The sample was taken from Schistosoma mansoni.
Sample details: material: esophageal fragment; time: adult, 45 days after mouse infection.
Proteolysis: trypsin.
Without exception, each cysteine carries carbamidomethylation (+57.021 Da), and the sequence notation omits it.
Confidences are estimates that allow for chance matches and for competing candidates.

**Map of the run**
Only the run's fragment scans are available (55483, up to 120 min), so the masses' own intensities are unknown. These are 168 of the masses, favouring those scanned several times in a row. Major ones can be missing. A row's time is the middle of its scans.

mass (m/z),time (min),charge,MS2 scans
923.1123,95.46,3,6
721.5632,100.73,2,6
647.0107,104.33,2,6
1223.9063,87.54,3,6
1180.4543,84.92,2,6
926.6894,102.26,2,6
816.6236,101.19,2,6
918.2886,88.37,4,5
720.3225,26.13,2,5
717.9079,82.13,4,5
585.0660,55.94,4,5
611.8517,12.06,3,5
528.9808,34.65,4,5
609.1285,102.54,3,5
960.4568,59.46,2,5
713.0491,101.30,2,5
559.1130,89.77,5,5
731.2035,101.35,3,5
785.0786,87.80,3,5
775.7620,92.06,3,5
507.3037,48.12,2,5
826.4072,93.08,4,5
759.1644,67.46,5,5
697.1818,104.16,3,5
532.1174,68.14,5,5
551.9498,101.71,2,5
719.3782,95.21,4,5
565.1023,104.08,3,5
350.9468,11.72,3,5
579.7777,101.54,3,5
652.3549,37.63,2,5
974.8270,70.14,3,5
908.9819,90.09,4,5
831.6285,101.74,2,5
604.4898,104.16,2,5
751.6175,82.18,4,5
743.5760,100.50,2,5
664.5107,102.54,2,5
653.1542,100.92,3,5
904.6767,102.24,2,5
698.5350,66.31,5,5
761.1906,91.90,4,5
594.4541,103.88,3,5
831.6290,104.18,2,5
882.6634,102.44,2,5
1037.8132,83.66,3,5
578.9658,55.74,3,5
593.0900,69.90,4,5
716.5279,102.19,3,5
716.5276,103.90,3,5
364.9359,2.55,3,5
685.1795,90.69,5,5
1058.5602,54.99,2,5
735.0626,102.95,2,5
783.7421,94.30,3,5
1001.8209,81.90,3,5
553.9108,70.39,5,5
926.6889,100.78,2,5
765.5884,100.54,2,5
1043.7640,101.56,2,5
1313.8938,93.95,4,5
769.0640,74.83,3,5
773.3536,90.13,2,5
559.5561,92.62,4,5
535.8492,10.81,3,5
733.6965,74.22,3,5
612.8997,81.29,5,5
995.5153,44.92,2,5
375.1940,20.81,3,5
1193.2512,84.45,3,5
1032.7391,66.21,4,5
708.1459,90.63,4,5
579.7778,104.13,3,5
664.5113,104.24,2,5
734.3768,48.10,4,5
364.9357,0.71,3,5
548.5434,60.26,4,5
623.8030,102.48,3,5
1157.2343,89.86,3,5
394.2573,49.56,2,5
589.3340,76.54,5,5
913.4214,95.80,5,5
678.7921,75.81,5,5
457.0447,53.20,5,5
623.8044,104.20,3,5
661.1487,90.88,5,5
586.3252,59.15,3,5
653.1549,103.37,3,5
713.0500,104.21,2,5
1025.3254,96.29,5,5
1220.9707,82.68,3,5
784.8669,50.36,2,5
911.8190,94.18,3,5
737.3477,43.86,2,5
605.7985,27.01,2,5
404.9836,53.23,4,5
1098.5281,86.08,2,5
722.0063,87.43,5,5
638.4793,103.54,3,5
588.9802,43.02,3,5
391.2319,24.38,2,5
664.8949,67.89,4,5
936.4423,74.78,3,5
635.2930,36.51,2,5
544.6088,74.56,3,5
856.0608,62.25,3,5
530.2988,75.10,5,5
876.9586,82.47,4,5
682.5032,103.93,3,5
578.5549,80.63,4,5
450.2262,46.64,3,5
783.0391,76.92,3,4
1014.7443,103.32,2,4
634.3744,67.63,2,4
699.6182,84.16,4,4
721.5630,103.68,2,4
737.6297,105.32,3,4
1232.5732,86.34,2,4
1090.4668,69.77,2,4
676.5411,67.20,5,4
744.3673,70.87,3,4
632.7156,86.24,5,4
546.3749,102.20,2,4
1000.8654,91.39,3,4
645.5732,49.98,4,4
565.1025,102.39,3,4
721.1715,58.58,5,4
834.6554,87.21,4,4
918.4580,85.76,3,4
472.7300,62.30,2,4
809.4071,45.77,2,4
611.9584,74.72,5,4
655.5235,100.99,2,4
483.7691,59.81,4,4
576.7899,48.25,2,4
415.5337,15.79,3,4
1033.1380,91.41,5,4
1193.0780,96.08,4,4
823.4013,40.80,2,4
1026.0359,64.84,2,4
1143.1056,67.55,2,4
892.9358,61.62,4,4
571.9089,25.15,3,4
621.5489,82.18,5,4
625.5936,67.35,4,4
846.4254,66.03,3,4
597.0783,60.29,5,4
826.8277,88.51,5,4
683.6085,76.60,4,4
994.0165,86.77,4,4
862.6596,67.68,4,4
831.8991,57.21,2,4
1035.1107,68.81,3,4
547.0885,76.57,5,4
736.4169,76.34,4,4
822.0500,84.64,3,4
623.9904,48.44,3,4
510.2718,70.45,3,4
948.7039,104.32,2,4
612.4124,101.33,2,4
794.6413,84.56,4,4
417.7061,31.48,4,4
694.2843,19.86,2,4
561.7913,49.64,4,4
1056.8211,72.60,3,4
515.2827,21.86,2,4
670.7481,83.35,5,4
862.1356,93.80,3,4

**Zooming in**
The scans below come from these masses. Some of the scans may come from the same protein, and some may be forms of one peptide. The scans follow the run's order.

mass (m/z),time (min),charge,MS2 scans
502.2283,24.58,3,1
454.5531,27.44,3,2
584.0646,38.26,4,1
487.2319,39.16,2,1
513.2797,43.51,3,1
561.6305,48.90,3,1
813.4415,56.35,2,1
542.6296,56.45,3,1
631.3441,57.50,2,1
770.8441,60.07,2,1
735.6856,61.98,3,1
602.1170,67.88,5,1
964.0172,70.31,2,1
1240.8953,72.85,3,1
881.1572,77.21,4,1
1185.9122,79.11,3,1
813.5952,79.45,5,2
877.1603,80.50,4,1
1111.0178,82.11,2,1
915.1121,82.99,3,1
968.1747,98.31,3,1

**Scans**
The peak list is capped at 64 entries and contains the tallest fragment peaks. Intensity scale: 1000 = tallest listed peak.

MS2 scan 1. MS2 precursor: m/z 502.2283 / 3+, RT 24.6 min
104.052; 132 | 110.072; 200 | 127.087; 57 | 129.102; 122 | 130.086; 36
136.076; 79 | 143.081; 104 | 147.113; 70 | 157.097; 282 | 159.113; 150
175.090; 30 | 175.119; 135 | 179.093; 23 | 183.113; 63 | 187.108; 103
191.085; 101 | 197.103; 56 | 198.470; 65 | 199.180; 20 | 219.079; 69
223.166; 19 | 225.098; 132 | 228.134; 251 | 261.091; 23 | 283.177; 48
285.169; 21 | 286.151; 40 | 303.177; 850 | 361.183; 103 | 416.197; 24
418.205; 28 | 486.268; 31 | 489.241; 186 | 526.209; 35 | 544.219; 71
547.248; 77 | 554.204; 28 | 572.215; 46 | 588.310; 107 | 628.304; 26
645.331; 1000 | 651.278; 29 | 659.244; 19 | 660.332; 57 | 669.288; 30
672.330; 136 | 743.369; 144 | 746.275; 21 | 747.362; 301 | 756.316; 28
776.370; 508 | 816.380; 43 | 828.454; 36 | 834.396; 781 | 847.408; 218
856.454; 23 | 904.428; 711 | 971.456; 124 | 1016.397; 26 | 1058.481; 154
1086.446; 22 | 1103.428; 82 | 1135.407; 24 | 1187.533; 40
Fragment ions: 175.119 (y(1) +R), 303.177 (y(2) +Q), 418.205 (y(3) +D), 547.248 (y(4) +E), 660.332 (y(5) +L), 747.362 (y(6) +S), 834.396 (y(7) +S), 971.456 (y(8) +H), 1058.481 (y(9) +S), 1187.533 (y(10) +E), 187.108 (b(2) +VS), 285.169 (y(2)-18), 286.151 (y(2)-17), 816.380 (y(7)-18), 651.278 (y(11)-17^2), 159.113 (a(2)), 104.052 (imm. M), 110.072 (imm. H)
Putative peptide: VSMESHSSLEDQR, secure
From: Putative alpha-actinin (G4VBW4)
Apparently also in the isolation window: VGAMGVQGER (2+), giving 157.097 (b(2)), 228.134 (b(3)), 361.183 (y(3)), 416.197 (b(5)), 489.241 (y(4)), 588.310 (y(5)), 645.331 (y(6)), 776.370 (y(7)), 847.408 (y(8)), 904.428 (y(9))

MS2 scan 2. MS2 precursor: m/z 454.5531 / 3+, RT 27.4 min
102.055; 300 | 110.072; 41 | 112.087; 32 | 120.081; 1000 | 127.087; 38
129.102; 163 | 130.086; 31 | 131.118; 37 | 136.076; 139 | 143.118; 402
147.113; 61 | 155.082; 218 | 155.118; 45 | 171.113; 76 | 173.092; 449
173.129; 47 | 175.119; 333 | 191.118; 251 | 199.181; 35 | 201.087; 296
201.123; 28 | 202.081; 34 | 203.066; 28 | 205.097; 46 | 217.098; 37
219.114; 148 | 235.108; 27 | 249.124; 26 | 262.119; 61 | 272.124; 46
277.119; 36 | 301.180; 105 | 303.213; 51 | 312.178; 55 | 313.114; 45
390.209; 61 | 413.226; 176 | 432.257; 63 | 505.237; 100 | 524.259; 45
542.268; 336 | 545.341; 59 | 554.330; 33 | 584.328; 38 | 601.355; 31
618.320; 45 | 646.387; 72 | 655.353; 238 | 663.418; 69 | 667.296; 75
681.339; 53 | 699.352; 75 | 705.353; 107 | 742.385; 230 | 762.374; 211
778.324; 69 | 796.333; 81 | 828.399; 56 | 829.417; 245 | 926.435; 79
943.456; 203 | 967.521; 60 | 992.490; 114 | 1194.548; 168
Fragment ions: 175.119 (y(1) +R), 312.178 (y(2) +H), 413.226 (y(3) +T), 542.268 (y(4) +E), 655.353 (y(5) +I), 742.385 (y(6) +S), 829.417 (y(7) +S), 943.456 (y(8) +N), 201.087 (b(2) +AE), 272.124 (b(3) +A), 524.259 (y(4)-18), 926.435 (y(8)-17), 173.092 (a(2)), 173.129 (internal SI-28), 191.118 (internal AF-28), 201.123 (internal SI), 202.081 (internal NS), 219.114 (internal AF), 262.119 (internal FN), 102.055 (imm. E), 110.072 (imm. H), 112.087 (imm. R-17), 120.081 (imm. F)
Putative peptide: AEAFNSSIETHR, secure
From: Putative alpha-actinin (G4VBW4)

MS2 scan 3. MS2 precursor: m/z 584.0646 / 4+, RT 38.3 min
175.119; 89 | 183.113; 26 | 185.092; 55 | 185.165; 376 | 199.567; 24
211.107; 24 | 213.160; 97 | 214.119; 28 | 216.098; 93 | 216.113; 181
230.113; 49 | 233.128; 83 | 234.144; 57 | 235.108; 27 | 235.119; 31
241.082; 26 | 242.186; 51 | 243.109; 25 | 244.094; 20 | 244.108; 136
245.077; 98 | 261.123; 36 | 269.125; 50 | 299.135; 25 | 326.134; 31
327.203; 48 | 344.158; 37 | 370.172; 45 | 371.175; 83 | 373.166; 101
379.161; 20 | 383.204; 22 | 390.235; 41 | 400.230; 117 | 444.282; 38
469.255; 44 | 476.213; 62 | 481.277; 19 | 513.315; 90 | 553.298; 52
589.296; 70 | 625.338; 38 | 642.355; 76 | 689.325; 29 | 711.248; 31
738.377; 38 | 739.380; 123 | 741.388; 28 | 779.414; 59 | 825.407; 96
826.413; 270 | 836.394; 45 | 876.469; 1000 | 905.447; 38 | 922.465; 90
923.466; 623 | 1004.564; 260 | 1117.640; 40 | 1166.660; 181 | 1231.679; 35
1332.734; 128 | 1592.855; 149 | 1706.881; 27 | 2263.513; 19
Fragment ions: 175.119 (y(1) +R), 400.230 (y(3) +PQ), 513.315 (y(4) +L), 642.355 (y(5) +E), 779.414 (y(6) +H), 876.469 (y(7) +P), 1004.564 (y(8) +K), 1117.640 (y(9) +I), 1231.679 (y(10) +N), 1332.734 (y(11) +T), 1592.855 (y(13) +PY), 1706.881 (y(14) +N), 213.160 (b(2) +LV), 327.203 (b(3) +N), 741.388 (b(7)), 383.204 (y(3)-17), 481.277 (b(5)-18), 185.165 (a(2)), 214.119 (internal VN), 216.098 (internal TN), 230.113 (internal TQ), 233.128 (internal PY-28), 235.119 (internal PH), 242.186 (internal IK), 243.109 (internal QN), 261.123 (internal PY), 344.158 (internal TQN), 379.161 (internal YTN), 476.213 (internal NPYT), 589.296 (internal PYTNI)
Putative peptide: LVNATQNPYTNIKPHELPQR, secure
From: Putative alpha-actinin (G4VBW4)
Apparently also in the isolation window: GWPSNAYGVSK (2+), giving 234.144 (y(2)), 244.108 (b(2)), 390.235 (y(4)), 553.298 (y(5)), 738.377 (y(7)), 825.407 (y(8)), 922.465 (y(9))

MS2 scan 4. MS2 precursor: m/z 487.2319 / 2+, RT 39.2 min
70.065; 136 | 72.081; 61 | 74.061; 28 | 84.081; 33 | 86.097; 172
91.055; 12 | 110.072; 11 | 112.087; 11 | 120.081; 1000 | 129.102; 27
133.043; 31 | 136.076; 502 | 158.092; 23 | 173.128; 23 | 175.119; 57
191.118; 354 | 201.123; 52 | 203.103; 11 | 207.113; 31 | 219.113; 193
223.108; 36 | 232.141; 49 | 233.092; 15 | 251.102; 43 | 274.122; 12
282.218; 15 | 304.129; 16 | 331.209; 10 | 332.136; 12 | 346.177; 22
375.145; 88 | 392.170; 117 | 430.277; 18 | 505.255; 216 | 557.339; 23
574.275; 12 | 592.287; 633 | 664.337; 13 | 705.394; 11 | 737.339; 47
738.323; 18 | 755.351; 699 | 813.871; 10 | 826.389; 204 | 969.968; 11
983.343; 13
Fragment ions: 175.119 (y(1) +R), 232.141 (y(2) +G), 392.170 (y(3) +C), 505.255 (y(4) +I), 592.287 (y(5) +S), 755.351 (y(6) +Y), 826.389 (y(7) +A), 219.113 (b(2) +FA), 158.092 (y(1)-17), 375.145 (y(3)-17), 574.275 (y(5)-18), 737.339 (y(6)-18), 738.323 (y(6)-17), 191.118 (a(2)), 173.128 (internal SI-28), 201.123 (internal SI), 223.108 (internal YS-28), 233.092 (internal YS-18), 251.102 (internal YS), 274.122 (internal IC), 86.097 (imm. L/I), 112.087 (imm. R-17), 120.081 (imm. F), 133.043 (imm. C(cam)), 136.076 (imm. Y)
Putative peptide: FAYSICGR, secure
From: Putative alpha-actinin (G4VBW4)

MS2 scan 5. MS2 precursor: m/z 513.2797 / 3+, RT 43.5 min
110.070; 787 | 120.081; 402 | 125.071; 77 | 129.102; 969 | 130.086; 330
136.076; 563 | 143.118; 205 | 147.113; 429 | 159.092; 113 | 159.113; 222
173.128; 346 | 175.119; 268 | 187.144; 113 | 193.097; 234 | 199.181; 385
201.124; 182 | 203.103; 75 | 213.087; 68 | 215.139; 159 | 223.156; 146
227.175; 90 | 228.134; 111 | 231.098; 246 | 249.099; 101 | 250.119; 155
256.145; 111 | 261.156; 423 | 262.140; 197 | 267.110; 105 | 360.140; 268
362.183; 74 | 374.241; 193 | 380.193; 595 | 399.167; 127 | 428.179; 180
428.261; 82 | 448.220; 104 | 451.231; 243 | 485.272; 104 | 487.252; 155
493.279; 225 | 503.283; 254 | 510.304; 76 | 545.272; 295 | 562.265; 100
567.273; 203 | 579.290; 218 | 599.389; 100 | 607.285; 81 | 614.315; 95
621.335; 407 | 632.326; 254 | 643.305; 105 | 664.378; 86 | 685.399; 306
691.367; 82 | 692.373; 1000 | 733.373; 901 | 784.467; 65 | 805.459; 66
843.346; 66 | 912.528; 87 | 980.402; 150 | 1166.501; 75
Fragment ions: 147.113 (y(1) +K), 261.156 (y(2) +N), 374.241 (y(3) +L), 503.283 (y(4) +E), 632.326 (y(5) +E), 733.373 (y(6) +T), 380.193 (b(3) +IEH), 493.279 (b(4) +I), 621.335 (b(5) +Q), 692.373 (b(6) +A), 805.459 (b(7) +L), 129.102 (y(1)-18), 130.086 (y(1)-17), 485.272 (y(4)-18), 614.315 (y(5)-18), 362.183 (b(3)-18), 215.139 (a(2)), 664.378 (a(6)), 203.103 (internal TE-28), 213.087 (internal TE-18), 228.134 (internal LN), 231.098 (internal TE), 249.099 (internal EH-18), 267.110 (internal EH), 360.140 (internal TEE), 110.070 (imm. H)
Putative peptide: IEHIQALTEELNK, secure
From: Putative alpha-actinin (G4VBW4)

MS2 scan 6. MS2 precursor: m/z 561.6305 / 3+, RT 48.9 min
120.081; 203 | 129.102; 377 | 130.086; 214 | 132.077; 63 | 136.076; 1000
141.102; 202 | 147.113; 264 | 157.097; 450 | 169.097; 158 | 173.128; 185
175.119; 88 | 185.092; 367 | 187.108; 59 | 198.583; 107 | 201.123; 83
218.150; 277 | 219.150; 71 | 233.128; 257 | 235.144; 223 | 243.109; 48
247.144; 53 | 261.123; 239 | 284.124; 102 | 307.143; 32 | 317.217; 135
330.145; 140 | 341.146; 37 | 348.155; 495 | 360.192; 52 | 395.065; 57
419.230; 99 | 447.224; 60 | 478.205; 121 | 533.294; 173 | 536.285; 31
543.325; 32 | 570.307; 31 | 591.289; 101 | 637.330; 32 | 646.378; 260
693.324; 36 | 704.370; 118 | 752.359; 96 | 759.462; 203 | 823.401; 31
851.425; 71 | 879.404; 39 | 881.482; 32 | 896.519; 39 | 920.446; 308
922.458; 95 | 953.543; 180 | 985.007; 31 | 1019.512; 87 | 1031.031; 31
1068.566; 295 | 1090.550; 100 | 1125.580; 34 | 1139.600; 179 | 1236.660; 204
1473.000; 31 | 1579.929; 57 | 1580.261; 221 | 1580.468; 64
Fragment ions: 147.113 (y(1) +K), 218.150 (y(2) +A), 317.217 (y(3) +V), 533.294 (y(5) +TD), 646.378 (y(6) +I), 759.462 (y(7) +L), 896.519 (y(8) +H), 953.543 (y(9) +G), 1068.566 (y(10) +N(+0.98)), 1139.600 (y(11) +A), 570.307 (y(11)^2), 1236.660 (y(12) +P), 185.092 (b(2) +SP), 348.155 (b(3) +Y), 447.224 (b(4) +V), 129.102 (y(1)-18), 130.086 (y(1)-17), 201.123 (y(2)-17), 330.145 (b(3)-18), 157.097 (a(2)), 419.230 (a(4)), 141.102 (internal PA-28), 169.097 (internal PA), 233.128 (internal PY-28), 261.123 (internal PY), 284.124 (internal PAN(+0.98)), 341.146 (internal PAN(+0.98)G), 360.192 (internal PYV), 478.205 (internal PAN(+0.98)GH), 591.289 (internal PAN(+0.98)GHL), 136.076 (imm. Y)
Putative peptide: SPYVPAN(+0.98)GHLITDVAK, secure
From: Putative alpha-actinin (G4VBW4)

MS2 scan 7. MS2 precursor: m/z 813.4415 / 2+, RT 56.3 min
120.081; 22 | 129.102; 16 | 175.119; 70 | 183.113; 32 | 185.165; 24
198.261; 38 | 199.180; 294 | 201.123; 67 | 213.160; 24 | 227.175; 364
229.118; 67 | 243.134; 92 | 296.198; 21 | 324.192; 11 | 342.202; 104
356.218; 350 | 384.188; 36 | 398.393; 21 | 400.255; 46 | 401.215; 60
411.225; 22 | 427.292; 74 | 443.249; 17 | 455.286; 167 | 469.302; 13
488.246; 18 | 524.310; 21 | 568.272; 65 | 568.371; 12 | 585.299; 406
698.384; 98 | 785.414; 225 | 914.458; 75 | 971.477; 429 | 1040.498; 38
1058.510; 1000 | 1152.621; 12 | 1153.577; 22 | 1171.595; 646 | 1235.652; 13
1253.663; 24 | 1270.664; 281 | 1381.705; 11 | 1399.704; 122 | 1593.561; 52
Fragment ions: 175.119 (y(1) +R), 401.215 (y(3) +PE), 488.246 (y(4) +S), 585.299 (y(5) +P), 698.384 (y(6) +L), 785.414 (y(7) +S), 914.458 (y(8) +E), 971.477 (y(9) +G), 1058.510 (y(10) +S), 1171.595 (y(11) +I), 1270.664 (y(12) +V), 1399.704 (y(13) +E), 227.175 (b(2) +LL), 356.218 (b(3) +E), 455.286 (b(4) +V), 568.371 (b(5) +I), 384.188 (y(3)-17), 568.272 (y(5)-17), 1040.498 (y(10)-18), 1153.577 (y(11)-18), 1381.705 (y(13)-18), 199.180 (a(2)), 427.292 (a(4)), 183.113 (internal IS-18), 185.165 (internal VI-28), 201.123 (internal IS), 213.160 (internal VI), 229.118 (internal EV), 243.134 (internal LE), 324.192 (internal LEV-18), 342.202 (internal LEV)
Putative peptide: LLEVISGESLPSPER, secure
From: Putative alpha-actinin (G4VBW4)

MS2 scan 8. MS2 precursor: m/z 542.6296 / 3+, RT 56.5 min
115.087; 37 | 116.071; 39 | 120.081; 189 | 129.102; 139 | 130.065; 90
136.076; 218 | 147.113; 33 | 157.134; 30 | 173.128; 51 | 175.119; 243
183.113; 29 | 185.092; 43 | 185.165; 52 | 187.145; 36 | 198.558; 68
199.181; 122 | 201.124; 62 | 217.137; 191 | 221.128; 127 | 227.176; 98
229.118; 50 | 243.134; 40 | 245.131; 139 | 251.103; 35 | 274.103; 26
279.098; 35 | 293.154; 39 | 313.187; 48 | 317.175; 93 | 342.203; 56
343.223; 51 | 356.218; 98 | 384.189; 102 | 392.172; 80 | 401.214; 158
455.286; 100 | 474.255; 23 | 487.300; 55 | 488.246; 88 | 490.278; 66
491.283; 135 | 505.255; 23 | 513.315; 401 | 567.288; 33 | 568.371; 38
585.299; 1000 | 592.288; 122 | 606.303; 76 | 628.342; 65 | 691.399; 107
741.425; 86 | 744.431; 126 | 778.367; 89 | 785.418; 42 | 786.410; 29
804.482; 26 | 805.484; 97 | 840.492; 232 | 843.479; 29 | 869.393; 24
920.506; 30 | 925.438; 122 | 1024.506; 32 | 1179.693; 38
The same neutral mass as scan 7, at another charge and at about the same time. The peaks in common include scan 7's b(3), b(4), b(5), y(1), y(3), y(4), y(5) and y(7).
Fragment ions: 175.119 (y(1) +R), 401.214 (y(3) +PE), 488.246 (y(4) +S), 585.299 (y(5) +P), 293.154 (y(5)^2), 785.418 (y(7) +SL), 227.176 (b(2) +LL), 356.218 (b(3) +E), 455.286 (b(4) +V), 568.371 (b(5) +I), 384.189 (y(3)-17), 567.288 (y(5)-18), 199.181 (a(2)), 274.103 (internal SGE), 342.203 (internal LEV)
Putative peptide: LLEVISGESLPSPER, secure
From: Putative alpha-actinin (G4VBW4)
Apparently also in the isolation window: TFNTHVFWSIGCR (3+), giving 392.172 (y(3)), 505.255 (y(4)), 592.288 (y(5)), 778.367 (y(6)), 925.438 (y(7)), 1024.506 (y(8))

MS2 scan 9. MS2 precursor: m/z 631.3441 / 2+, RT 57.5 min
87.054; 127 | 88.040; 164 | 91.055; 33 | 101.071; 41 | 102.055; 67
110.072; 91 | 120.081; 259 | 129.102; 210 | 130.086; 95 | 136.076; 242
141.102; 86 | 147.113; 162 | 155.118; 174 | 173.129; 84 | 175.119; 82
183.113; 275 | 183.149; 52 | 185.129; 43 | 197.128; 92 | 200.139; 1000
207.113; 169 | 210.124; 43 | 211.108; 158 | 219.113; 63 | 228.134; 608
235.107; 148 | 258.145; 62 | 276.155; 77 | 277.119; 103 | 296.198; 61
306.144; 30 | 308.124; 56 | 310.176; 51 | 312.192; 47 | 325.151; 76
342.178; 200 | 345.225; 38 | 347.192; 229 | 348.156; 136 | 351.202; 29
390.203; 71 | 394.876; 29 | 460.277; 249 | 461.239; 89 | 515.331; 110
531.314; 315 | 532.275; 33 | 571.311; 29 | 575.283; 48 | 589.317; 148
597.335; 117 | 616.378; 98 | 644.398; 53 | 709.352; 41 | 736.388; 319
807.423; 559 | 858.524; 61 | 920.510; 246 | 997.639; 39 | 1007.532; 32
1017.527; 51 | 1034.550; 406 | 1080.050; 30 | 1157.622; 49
Fragment ions: 147.113 (y(1) +K), 276.155 (y(2) +E), 347.192 (y(3) +A), 460.277 (y(4) +I), 589.317 (y(5) +E), 736.388 (y(6) +F), 807.423 (y(7) +A), 920.510 (y(8) +L), 1034.550 (y(9) +N), 228.134 (b(2) +NL), 342.178 (b(3) +N), 129.102 (y(1)-18), 130.086 (y(1)-17), 258.145 (y(2)-18), 571.311 (y(5)-18), 1017.527 (y(9)-17), 210.124 (b(2)-18), 211.108 (b(2)-17), 325.151 (b(3)-17), 87.054 (a(1)), 200.139 (a(2)), 185.129 (internal LA), 219.113 (internal AF), 277.119 (internal FE), 348.156 (internal AFE), 390.203 (internal FEI), 461.239 (internal LAFE), 102.055 (imm. E), 120.081 (imm. F)
Putative peptide: NLNLAFEIAEK, secure
From: Putative alpha-actinin (G4VBW4)

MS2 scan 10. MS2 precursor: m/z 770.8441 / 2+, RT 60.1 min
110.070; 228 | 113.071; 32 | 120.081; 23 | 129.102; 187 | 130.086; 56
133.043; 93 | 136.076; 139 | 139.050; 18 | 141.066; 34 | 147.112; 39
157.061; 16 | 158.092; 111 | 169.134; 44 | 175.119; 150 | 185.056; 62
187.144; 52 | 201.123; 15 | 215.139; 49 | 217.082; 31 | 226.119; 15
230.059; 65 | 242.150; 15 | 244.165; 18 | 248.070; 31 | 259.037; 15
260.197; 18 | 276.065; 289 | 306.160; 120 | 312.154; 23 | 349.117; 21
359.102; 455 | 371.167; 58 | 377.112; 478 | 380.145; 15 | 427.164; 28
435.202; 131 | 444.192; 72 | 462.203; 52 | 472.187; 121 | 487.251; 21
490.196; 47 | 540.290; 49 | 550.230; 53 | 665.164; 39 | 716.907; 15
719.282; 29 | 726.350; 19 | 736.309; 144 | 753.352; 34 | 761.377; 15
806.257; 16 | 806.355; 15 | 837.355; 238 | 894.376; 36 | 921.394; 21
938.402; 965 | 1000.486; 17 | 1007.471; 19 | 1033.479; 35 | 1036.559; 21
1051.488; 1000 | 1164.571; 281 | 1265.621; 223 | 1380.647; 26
Fragment ions: 175.119 (y(1) +R), 306.160 (y(2) +M), 435.202 (y(3) +E), 550.230 (y(4) +D), 736.309 (y(5) +W), 837.355 (y(6) +T), 938.402 (y(7) +T), 1051.488 (y(8) +I), 1164.571 (y(9) +I), 1265.621 (y(10) +T), 1380.647 (y(11) +D), 276.065 (b(2) +CD), 377.112 (b(3) +T), 490.196 (b(4) +I), 158.092 (y(1)-17), 719.282 (y(5)-17), 1033.479 (y(8)-18), 359.102 (b(3)-18), 472.187 (b(4)-18), 133.043 (a(1)), 248.070 (a(2)), 349.117 (a(3)), 462.203 (a(4)), 187.144 (internal TI-28), 215.139 (internal TI), 217.082 (internal DT)
Putative peptide: CDTIITTWDEMR, secure
From: Putative alpha-actinin (G4VBW4)

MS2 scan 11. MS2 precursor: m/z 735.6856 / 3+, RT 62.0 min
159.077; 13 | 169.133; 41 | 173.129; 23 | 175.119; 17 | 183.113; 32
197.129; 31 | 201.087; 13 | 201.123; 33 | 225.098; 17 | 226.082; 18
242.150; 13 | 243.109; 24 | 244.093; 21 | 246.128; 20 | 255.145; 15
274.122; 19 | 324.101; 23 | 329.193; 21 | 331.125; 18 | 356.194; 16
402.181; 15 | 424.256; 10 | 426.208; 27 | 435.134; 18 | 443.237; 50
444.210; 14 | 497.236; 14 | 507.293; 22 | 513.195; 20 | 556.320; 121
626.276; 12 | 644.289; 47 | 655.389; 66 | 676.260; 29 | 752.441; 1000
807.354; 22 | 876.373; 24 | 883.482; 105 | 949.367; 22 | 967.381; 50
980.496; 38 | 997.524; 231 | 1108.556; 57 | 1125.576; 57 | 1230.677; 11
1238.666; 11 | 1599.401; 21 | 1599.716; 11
Fragment ions: 175.119 (y(1) +R), 329.193 (y(3) +GP), 443.237 (y(4) +N), 556.320 (y(5) +L), 655.389 (y(6) +V), 752.441 (y(7) +P), 883.482 (y(8) +M), 997.524 (y(9) +N), 1125.576 (y(10) +Q), 1238.666 (y(11) +L), 201.123 (b(2) +LS), 444.210 (b(5) +AGD), 644.289 (b(7) +AE), 807.354 (b(8) +Y), 967.381 (b(9) +C), 255.145 (y(2)-17), 426.208 (y(4)-17), 980.496 (y(9)-17), 1108.556 (y(10)-17), 183.113 (b(2)-18), 497.236 (b(6)-18), 626.276 (b(7)-18), 949.367 (b(9)-18), 173.129 (a(2)), 159.077 (internal SA), 169.133 (internal PV-28), 197.129 (internal PV), 201.087 (internal AE), 242.150 (internal LQ), 243.109 (internal QN), 244.093 (internal AGD), 246.128 (internal CL-28), 274.122 (internal CL), 324.101 (internal YC), 331.125 (internal SAGD), 356.194 (internal LQN), 402.181 (internal CLQ), 424.256 (internal PVLN)
Putative peptide: LSAGDAEYCLQNMPVLNGPR, secure
From: Putative alpha-actinin (G4VBW4)

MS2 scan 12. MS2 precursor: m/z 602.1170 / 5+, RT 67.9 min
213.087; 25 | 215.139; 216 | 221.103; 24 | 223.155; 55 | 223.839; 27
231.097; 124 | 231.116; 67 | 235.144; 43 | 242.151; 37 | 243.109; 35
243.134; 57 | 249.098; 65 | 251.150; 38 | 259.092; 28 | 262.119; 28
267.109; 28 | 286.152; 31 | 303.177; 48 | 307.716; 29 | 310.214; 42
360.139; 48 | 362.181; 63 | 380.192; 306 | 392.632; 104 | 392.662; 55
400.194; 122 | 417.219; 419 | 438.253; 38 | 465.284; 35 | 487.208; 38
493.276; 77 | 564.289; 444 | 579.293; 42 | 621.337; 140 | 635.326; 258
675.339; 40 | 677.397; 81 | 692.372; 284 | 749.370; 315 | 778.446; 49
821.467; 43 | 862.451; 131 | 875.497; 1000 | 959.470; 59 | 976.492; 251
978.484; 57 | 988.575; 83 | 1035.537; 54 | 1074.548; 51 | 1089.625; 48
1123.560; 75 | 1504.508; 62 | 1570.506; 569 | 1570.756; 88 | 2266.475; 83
Against scan 5, the neutral mass is about 1468.73 Da heavier. The peaks in common include scan 5's b(3), b(4), b(5) and b(6).
Fragment ions: 303.177 (y(2) +QR), 417.219 (y(3) +N), 564.289 (y(4) +F), 635.326 (y(5) +A), 749.370 (y(6) +N), 862.451 (y(7) +I), 976.492 (y(8) +N), 1123.560 (y(9) +F), 243.134 (b(2) +IE), 380.192 (b(3) +H), 493.276 (b(4) +I), 621.337 (b(5) +Q), 692.372 (b(6) +A), 1035.537 (b(9) +LTE), 286.152 (y(2)-17), 400.194 (y(3)-17), 959.470 (y(8)-17), 362.181 (b(3)-18), 675.339 (b(6)-17), 215.139 (a(2)), 465.284 (a(4)), 213.087 (internal TE-18), 223.155 (internal HI-28), 231.097 (internal TE), 242.151 (internal IQ), 243.109 (internal NQ), 249.098 (internal EH-18), 251.150 (internal HI), 259.092 (internal EE), 262.119 (internal FN), 267.109 (internal EH), 360.139 (internal TEE)
Putative peptide: IEHIQALTEELNKLNHFNINAFNQR, secure
From: Putative alpha-actinin (G4VBW4)

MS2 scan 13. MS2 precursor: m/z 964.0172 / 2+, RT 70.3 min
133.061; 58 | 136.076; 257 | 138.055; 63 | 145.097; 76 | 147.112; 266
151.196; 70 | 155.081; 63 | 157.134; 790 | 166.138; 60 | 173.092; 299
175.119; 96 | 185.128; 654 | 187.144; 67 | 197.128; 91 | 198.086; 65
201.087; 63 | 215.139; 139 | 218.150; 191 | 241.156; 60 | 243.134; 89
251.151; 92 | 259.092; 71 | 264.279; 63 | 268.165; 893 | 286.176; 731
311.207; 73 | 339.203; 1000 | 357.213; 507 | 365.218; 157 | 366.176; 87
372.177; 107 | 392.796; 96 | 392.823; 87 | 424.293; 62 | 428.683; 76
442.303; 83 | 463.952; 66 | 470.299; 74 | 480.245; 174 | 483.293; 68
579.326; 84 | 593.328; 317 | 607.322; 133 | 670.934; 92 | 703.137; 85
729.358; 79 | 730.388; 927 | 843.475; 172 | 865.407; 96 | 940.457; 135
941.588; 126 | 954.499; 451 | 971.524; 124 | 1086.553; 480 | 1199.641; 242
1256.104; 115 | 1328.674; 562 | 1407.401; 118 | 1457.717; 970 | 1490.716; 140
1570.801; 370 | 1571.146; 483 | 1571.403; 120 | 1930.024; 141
Fragment ions: 147.112 (y(1) +K), 218.150 (y(2) +A), 365.218 (y(3) +F), 480.245 (y(4) +D), 593.328 (y(5) +L), 730.388 (y(6) +H), 843.475 (y(7) +L), 971.524 (y(8) +Q), 1086.553 (y(9) +D), 1199.641 (y(10) +I), 1328.674 (y(11) +E), 1457.717 (y(12) +E), 729.358 (y(12)^2), 1570.801 (y(13) +L), 185.128 (b(2) +AL), 286.176 (b(3) +T), 357.213 (b(4) +A), 470.299 (b(5) +L), 954.499 (y(8)-17), 268.165 (b(3)-18), 339.203 (b(4)-18), 157.134 (a(2)), 442.303 (a(5)), 145.097 (internal TA-28), 155.081 (internal TA-18), 173.092 (internal TA), 187.144 (internal LT-28), 197.128 (internal LT-18), 215.139 (internal LT), 243.134 (internal LE), 251.151 (internal LH), 259.092 (internal EE), 366.176 (internal HLD), 372.177 (internal LEE)
Putative peptide: ALTALEEIDQLHLDFAK, secure
From: Putative alpha-actinin (G4VBW4)

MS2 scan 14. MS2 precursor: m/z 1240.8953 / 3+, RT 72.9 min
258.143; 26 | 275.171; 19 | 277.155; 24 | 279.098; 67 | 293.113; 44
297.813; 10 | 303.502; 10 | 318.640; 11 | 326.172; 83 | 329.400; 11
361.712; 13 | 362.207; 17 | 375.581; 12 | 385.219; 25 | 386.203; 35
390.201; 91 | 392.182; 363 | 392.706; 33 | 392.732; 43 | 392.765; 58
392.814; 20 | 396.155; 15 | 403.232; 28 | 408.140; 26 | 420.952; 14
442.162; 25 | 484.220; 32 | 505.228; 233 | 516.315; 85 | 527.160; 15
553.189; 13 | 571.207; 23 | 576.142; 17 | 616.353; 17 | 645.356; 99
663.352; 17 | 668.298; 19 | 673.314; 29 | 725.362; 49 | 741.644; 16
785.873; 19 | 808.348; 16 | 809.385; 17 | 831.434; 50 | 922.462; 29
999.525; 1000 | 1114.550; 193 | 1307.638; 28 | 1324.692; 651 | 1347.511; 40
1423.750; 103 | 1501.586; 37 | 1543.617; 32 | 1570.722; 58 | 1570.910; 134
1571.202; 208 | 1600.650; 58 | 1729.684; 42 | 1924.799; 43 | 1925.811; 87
Fragment ions: 275.171 (y(2) +QK), 403.232 (y(3) +Q), 516.315 (y(4) +L), 645.356 (y(5) +E), 831.434 (y(6) +W), 999.525 (y(8) +PA), 1114.550 (y(9) +D), 1324.692 (y(11) +PI), 1423.750 (y(12) +V), 390.201 (b(3) +(+42.01)-AIY), 505.228 (b(4) +D), 668.298 (b(5) +Y), 258.143 (y(2)-17), 385.219 (y(3)-18), 386.203 (y(3)-17), 362.207 (a(3)), 277.155 (internal IY), 279.098 (internal YD), 293.113 (internal YE), 326.172 (internal PID), 392.182 (internal IYD), 408.140 (internal DYE), 442.162 (internal YDY), 484.220 (internal PAWE), 571.207 (internal YDYE), 725.362 (internal PAWELQ)
Putative peptide: (+42.01)-AIYDYEGPVDDDDDVESNKDVPIDPAWELQQK, probable
From: Putative alpha-actinin (G4VBW4)

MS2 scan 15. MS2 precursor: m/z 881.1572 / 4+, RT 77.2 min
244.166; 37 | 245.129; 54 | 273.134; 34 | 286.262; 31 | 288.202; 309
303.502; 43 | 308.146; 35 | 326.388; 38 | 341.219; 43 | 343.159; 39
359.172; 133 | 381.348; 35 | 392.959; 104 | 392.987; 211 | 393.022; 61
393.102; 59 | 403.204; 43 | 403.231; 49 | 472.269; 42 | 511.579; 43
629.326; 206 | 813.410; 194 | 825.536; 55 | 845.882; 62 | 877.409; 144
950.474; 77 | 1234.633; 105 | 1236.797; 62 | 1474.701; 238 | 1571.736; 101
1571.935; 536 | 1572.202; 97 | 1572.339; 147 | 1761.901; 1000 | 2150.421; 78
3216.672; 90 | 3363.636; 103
Fragment ions: 403.231 (y(3) +VER), 629.326 (y(5) +PE), 877.409 (y(7) +TM(+15.99)), 813.410 (y(7)-64), 950.474 (y(8)-64), 1571.736 (y(13)-18)
Putative peptide: AAPFNNWMEQTEEDLRDTFIVHTM(+15.99)PEVER, uncertain
From: Putative alpha-actinin (G4VBW4), if the peptide is right

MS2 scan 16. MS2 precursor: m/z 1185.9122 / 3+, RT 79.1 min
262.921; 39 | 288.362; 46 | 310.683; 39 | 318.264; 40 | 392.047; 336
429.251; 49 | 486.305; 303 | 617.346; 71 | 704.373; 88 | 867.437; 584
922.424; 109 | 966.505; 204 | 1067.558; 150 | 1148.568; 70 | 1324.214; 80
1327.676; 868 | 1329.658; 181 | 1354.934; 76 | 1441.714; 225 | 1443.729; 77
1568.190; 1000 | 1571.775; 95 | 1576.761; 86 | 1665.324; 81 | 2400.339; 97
Fragment ions: 486.305 (y(4)), 617.346 (y(5) +M), 704.373 (y(6) +S), 867.437 (y(7) +Y), 966.505 (y(8) +V), 1067.558 (y(9) +T), 1327.676 (y(11) +PY), 1441.714 (y(12) +N), 1148.568 (b(10)), 1576.761 (b(14))
Putative peptide: LNELEHVNQALEDAYVFENPYTVYSMPTLR, probable
From: Putative alpha-actinin (G4VBW4)

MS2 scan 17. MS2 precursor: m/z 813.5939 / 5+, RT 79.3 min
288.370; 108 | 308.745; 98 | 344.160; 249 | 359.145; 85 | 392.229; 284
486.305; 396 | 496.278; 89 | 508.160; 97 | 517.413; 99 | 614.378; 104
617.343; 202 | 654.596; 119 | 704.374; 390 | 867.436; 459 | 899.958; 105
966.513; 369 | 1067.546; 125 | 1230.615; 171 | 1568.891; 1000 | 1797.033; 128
Compared with scan 16, this peptide measures about 508.22 Da heavier. Shared peaks include scan 16's y(4), y(5), y(6), y(7), y(8) and y(9).
Fragment ions: 486.305 (y(4)), 617.343 (y(5) +M), 704.374 (y(6) +S), 867.436 (y(7) +Y), 966.513 (y(8) +V), 1067.546 (y(9) +T), 1230.615 (y(10) +Y)
Putative peptide: HQDKLNELEHVNQALEDAYVFENPYTVYSMPTLR, uncertain
From: Putative alpha-actinin (G4VBW4), if the peptide is right

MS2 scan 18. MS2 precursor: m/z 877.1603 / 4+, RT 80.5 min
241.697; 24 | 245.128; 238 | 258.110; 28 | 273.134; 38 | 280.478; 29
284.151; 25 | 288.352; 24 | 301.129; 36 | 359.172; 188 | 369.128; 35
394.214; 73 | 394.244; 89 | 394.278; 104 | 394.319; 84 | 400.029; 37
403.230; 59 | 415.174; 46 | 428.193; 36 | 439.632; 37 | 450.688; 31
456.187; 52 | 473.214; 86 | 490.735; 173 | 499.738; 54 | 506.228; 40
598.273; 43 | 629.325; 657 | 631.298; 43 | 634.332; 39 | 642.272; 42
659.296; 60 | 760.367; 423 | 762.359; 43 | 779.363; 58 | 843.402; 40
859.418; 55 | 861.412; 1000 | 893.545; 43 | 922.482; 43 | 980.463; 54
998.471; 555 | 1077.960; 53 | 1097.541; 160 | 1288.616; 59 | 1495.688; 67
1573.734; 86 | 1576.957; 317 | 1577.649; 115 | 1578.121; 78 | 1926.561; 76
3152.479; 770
Fragment ions: 403.230 (y(3) +VER), 629.325 (y(5) +PE), 760.367 (y(6) +M), 861.412 (y(7) +T), 998.471 (y(8) +H), 499.738 (y(8)^2), 1097.541 (y(9) +V), 843.402 (y(7)-18), 980.463 (y(8)-18), 490.735 (y(8)-18^2), 245.128 (internal PF), 258.110 (internal EQ), 273.134 (internal NW-28), 301.129 (internal NW), 359.172 (internal PFN), 415.174 (internal NNW), 473.214 (internal PFNN), 659.296 (internal PFNNW)
Putative peptide: AAPFNNWMEQTEEDLRDTFIVHTMPEVER, uncertain
From: Putative alpha-actinin (G4VBW4), if the peptide is right

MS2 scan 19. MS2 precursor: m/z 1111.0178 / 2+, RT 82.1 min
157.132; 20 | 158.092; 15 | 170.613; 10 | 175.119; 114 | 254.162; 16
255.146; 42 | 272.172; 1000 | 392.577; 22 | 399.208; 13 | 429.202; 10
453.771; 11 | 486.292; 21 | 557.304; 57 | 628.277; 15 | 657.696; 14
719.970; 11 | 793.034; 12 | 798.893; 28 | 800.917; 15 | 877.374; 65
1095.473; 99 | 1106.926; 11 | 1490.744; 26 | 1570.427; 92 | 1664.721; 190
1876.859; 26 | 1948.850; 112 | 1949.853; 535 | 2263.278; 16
Fragment ions: 175.119 (y(1) +R), 272.172 (y(2) +P), 1949.853 (b(18)), 158.092 (y(1)-17), 254.162 (y(2)-18), 255.146 (y(2)-17)
Putative peptide: LSAGDAEYCLQNM(+15.99)PVLNGPR, uncertain
From: Putative alpha-actinin (G4VBW4), if the peptide is right

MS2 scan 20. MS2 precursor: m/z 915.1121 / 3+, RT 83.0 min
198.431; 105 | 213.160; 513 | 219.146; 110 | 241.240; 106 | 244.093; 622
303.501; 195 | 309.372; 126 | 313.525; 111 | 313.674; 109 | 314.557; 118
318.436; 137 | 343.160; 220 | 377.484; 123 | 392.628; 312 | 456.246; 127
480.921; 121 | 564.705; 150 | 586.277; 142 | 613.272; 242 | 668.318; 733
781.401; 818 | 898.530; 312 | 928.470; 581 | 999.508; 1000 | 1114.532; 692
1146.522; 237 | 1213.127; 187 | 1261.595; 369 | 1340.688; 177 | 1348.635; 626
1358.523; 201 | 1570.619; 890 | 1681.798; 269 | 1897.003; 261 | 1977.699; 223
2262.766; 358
Fragment ions: 668.318 (y(5)), 781.401 (y(6) +L), 928.470 (y(7) +F), 999.508 (y(8) +A), 1114.532 (y(9) +D), 1261.595 (y(10) +F), 1348.635 (y(11) +S), 1681.798 (y(14) +GYI), 213.160 (b(2) +IV), 456.246 (b(4) +NE), 244.093 (internal NE), 343.160 (internal VNE), 613.272 (internal PGHTGY)
Putative peptide: IVNEVDPGHTGYISFDAFLNFMTR, probable
From: Putative alpha-actinin (G4VBW4)

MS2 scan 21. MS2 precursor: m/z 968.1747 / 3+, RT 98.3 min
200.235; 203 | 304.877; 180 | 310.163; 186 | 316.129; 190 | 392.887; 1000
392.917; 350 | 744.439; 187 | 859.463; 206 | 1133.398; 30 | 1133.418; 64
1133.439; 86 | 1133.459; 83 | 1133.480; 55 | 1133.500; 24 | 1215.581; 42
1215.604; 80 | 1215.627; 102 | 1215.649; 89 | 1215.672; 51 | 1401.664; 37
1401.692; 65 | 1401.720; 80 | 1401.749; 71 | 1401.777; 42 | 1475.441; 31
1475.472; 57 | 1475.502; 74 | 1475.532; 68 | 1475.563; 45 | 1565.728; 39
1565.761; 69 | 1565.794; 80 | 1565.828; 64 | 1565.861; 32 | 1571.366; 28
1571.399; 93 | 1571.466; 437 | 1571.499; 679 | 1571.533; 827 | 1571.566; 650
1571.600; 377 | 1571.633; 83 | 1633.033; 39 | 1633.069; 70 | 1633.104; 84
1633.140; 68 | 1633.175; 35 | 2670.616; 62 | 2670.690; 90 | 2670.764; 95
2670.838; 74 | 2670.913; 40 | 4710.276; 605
Fragment ions: 744.439 (y(6)), 859.463 (y(7) +D), 1215.627 (y(10) +NEI), 1401.720 (y(12) +SV)
Putative peptide: VAWEQLFTLLHYSVNEIDNQILTR, uncertain
From: Putative alpha-actinin (G4VBW4), if the peptide is right

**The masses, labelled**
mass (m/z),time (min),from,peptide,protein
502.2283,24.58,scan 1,VSMESHSSLEDQR,Putative alpha-actinin (G4VBW4)
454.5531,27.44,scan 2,AEAFNSSIETHR,Putative alpha-actinin (G4VBW4)
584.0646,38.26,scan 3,LVNATQNPYTNIKPHELPQR,Putative alpha-actinin (G4VBW4)
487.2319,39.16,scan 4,FAYSICGR,Putative alpha-actinin (G4VBW4)
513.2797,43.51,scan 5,IEHIQALTEELNK,Putative alpha-actinin (G4VBW4)
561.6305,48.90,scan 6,SPYVPAN(+0.98)GHLITDVAK,Putative alpha-actinin (G4VBW4)
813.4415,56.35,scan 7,LLEVISGESLPSPER,Putative alpha-actinin (G4VBW4)
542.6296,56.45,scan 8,LLEVISGESLPSPER,Putative alpha-actinin (G4VBW4)
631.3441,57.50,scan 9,NLNLAFEIAEK,Putative alpha-actinin (G4VBW4)
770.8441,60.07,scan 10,CDTIITTWDEMR,Putative alpha-actinin (G4VBW4)
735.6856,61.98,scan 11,LSAGDAEYCLQNMPVLNGPR,Putative alpha-actinin (G4VBW4)
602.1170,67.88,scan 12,IEHIQALTEELNKLNHFNINAFNQR,Putative alpha-actinin (G4VBW4)
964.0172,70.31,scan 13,ALTALEEIDQLHLDFAK,Putative alpha-actinin (G4VBW4)
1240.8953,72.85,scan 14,(+42.01)-AIYDYEGPVDDDDDVESNKDVPIDPAWELQQK,Putative alpha-actinin (G4VBW4)
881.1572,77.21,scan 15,AAPFNNWMEQTEEDLRDTFIVHTM(+15.99)PEVER (uncertain),"Putative alpha-actinin (G4VBW4), if the peptide is right"
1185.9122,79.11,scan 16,LNELEHVNQALEDAYVFENPYTVYSMPTLR,Putative alpha-actinin (G4VBW4)
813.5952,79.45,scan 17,HQDKLNELEHVNQALEDAYVFENPYTVYSMPTLR (uncertain),"Putative alpha-actinin (G4VBW4), if the peptide is right"
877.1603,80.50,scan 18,AAPFNNWMEQTEEDLRDTFIVHTMPEVER (uncertain),"Putative alpha-actinin (G4VBW4), if the peptide is right"
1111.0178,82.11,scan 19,LSAGDAEYCLQNM(+15.99)PVLNGPR (uncertain),"Putative alpha-actinin (G4VBW4), if the peptide is right"
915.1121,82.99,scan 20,IVNEVDPGHTGYISFDAFLNFMTR,Putative alpha-actinin (G4VBW4)
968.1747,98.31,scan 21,VAWEQLFTLLHYSVNEIDNQILTR (uncertain),"Putative alpha-actinin (G4VBW4), if the peptide is right"

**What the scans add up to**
- Scans 1, 2, 3, 4, 5, 6, 7, 8, 9, 10, 11, 12, 13, 14, 16 and 20: 15 peptides of Putative alpha-actinin (G4VBW4). These scans cover residues 2-33, 67-81, 203-213, 350-365, 450-486, 499-515, 583-602, 638-649, 655-667, 684-713, 809-832, 866-885 and 896-903 of its 906 residues. Scans 15, 17, 18, 19 and 21 may belong here too.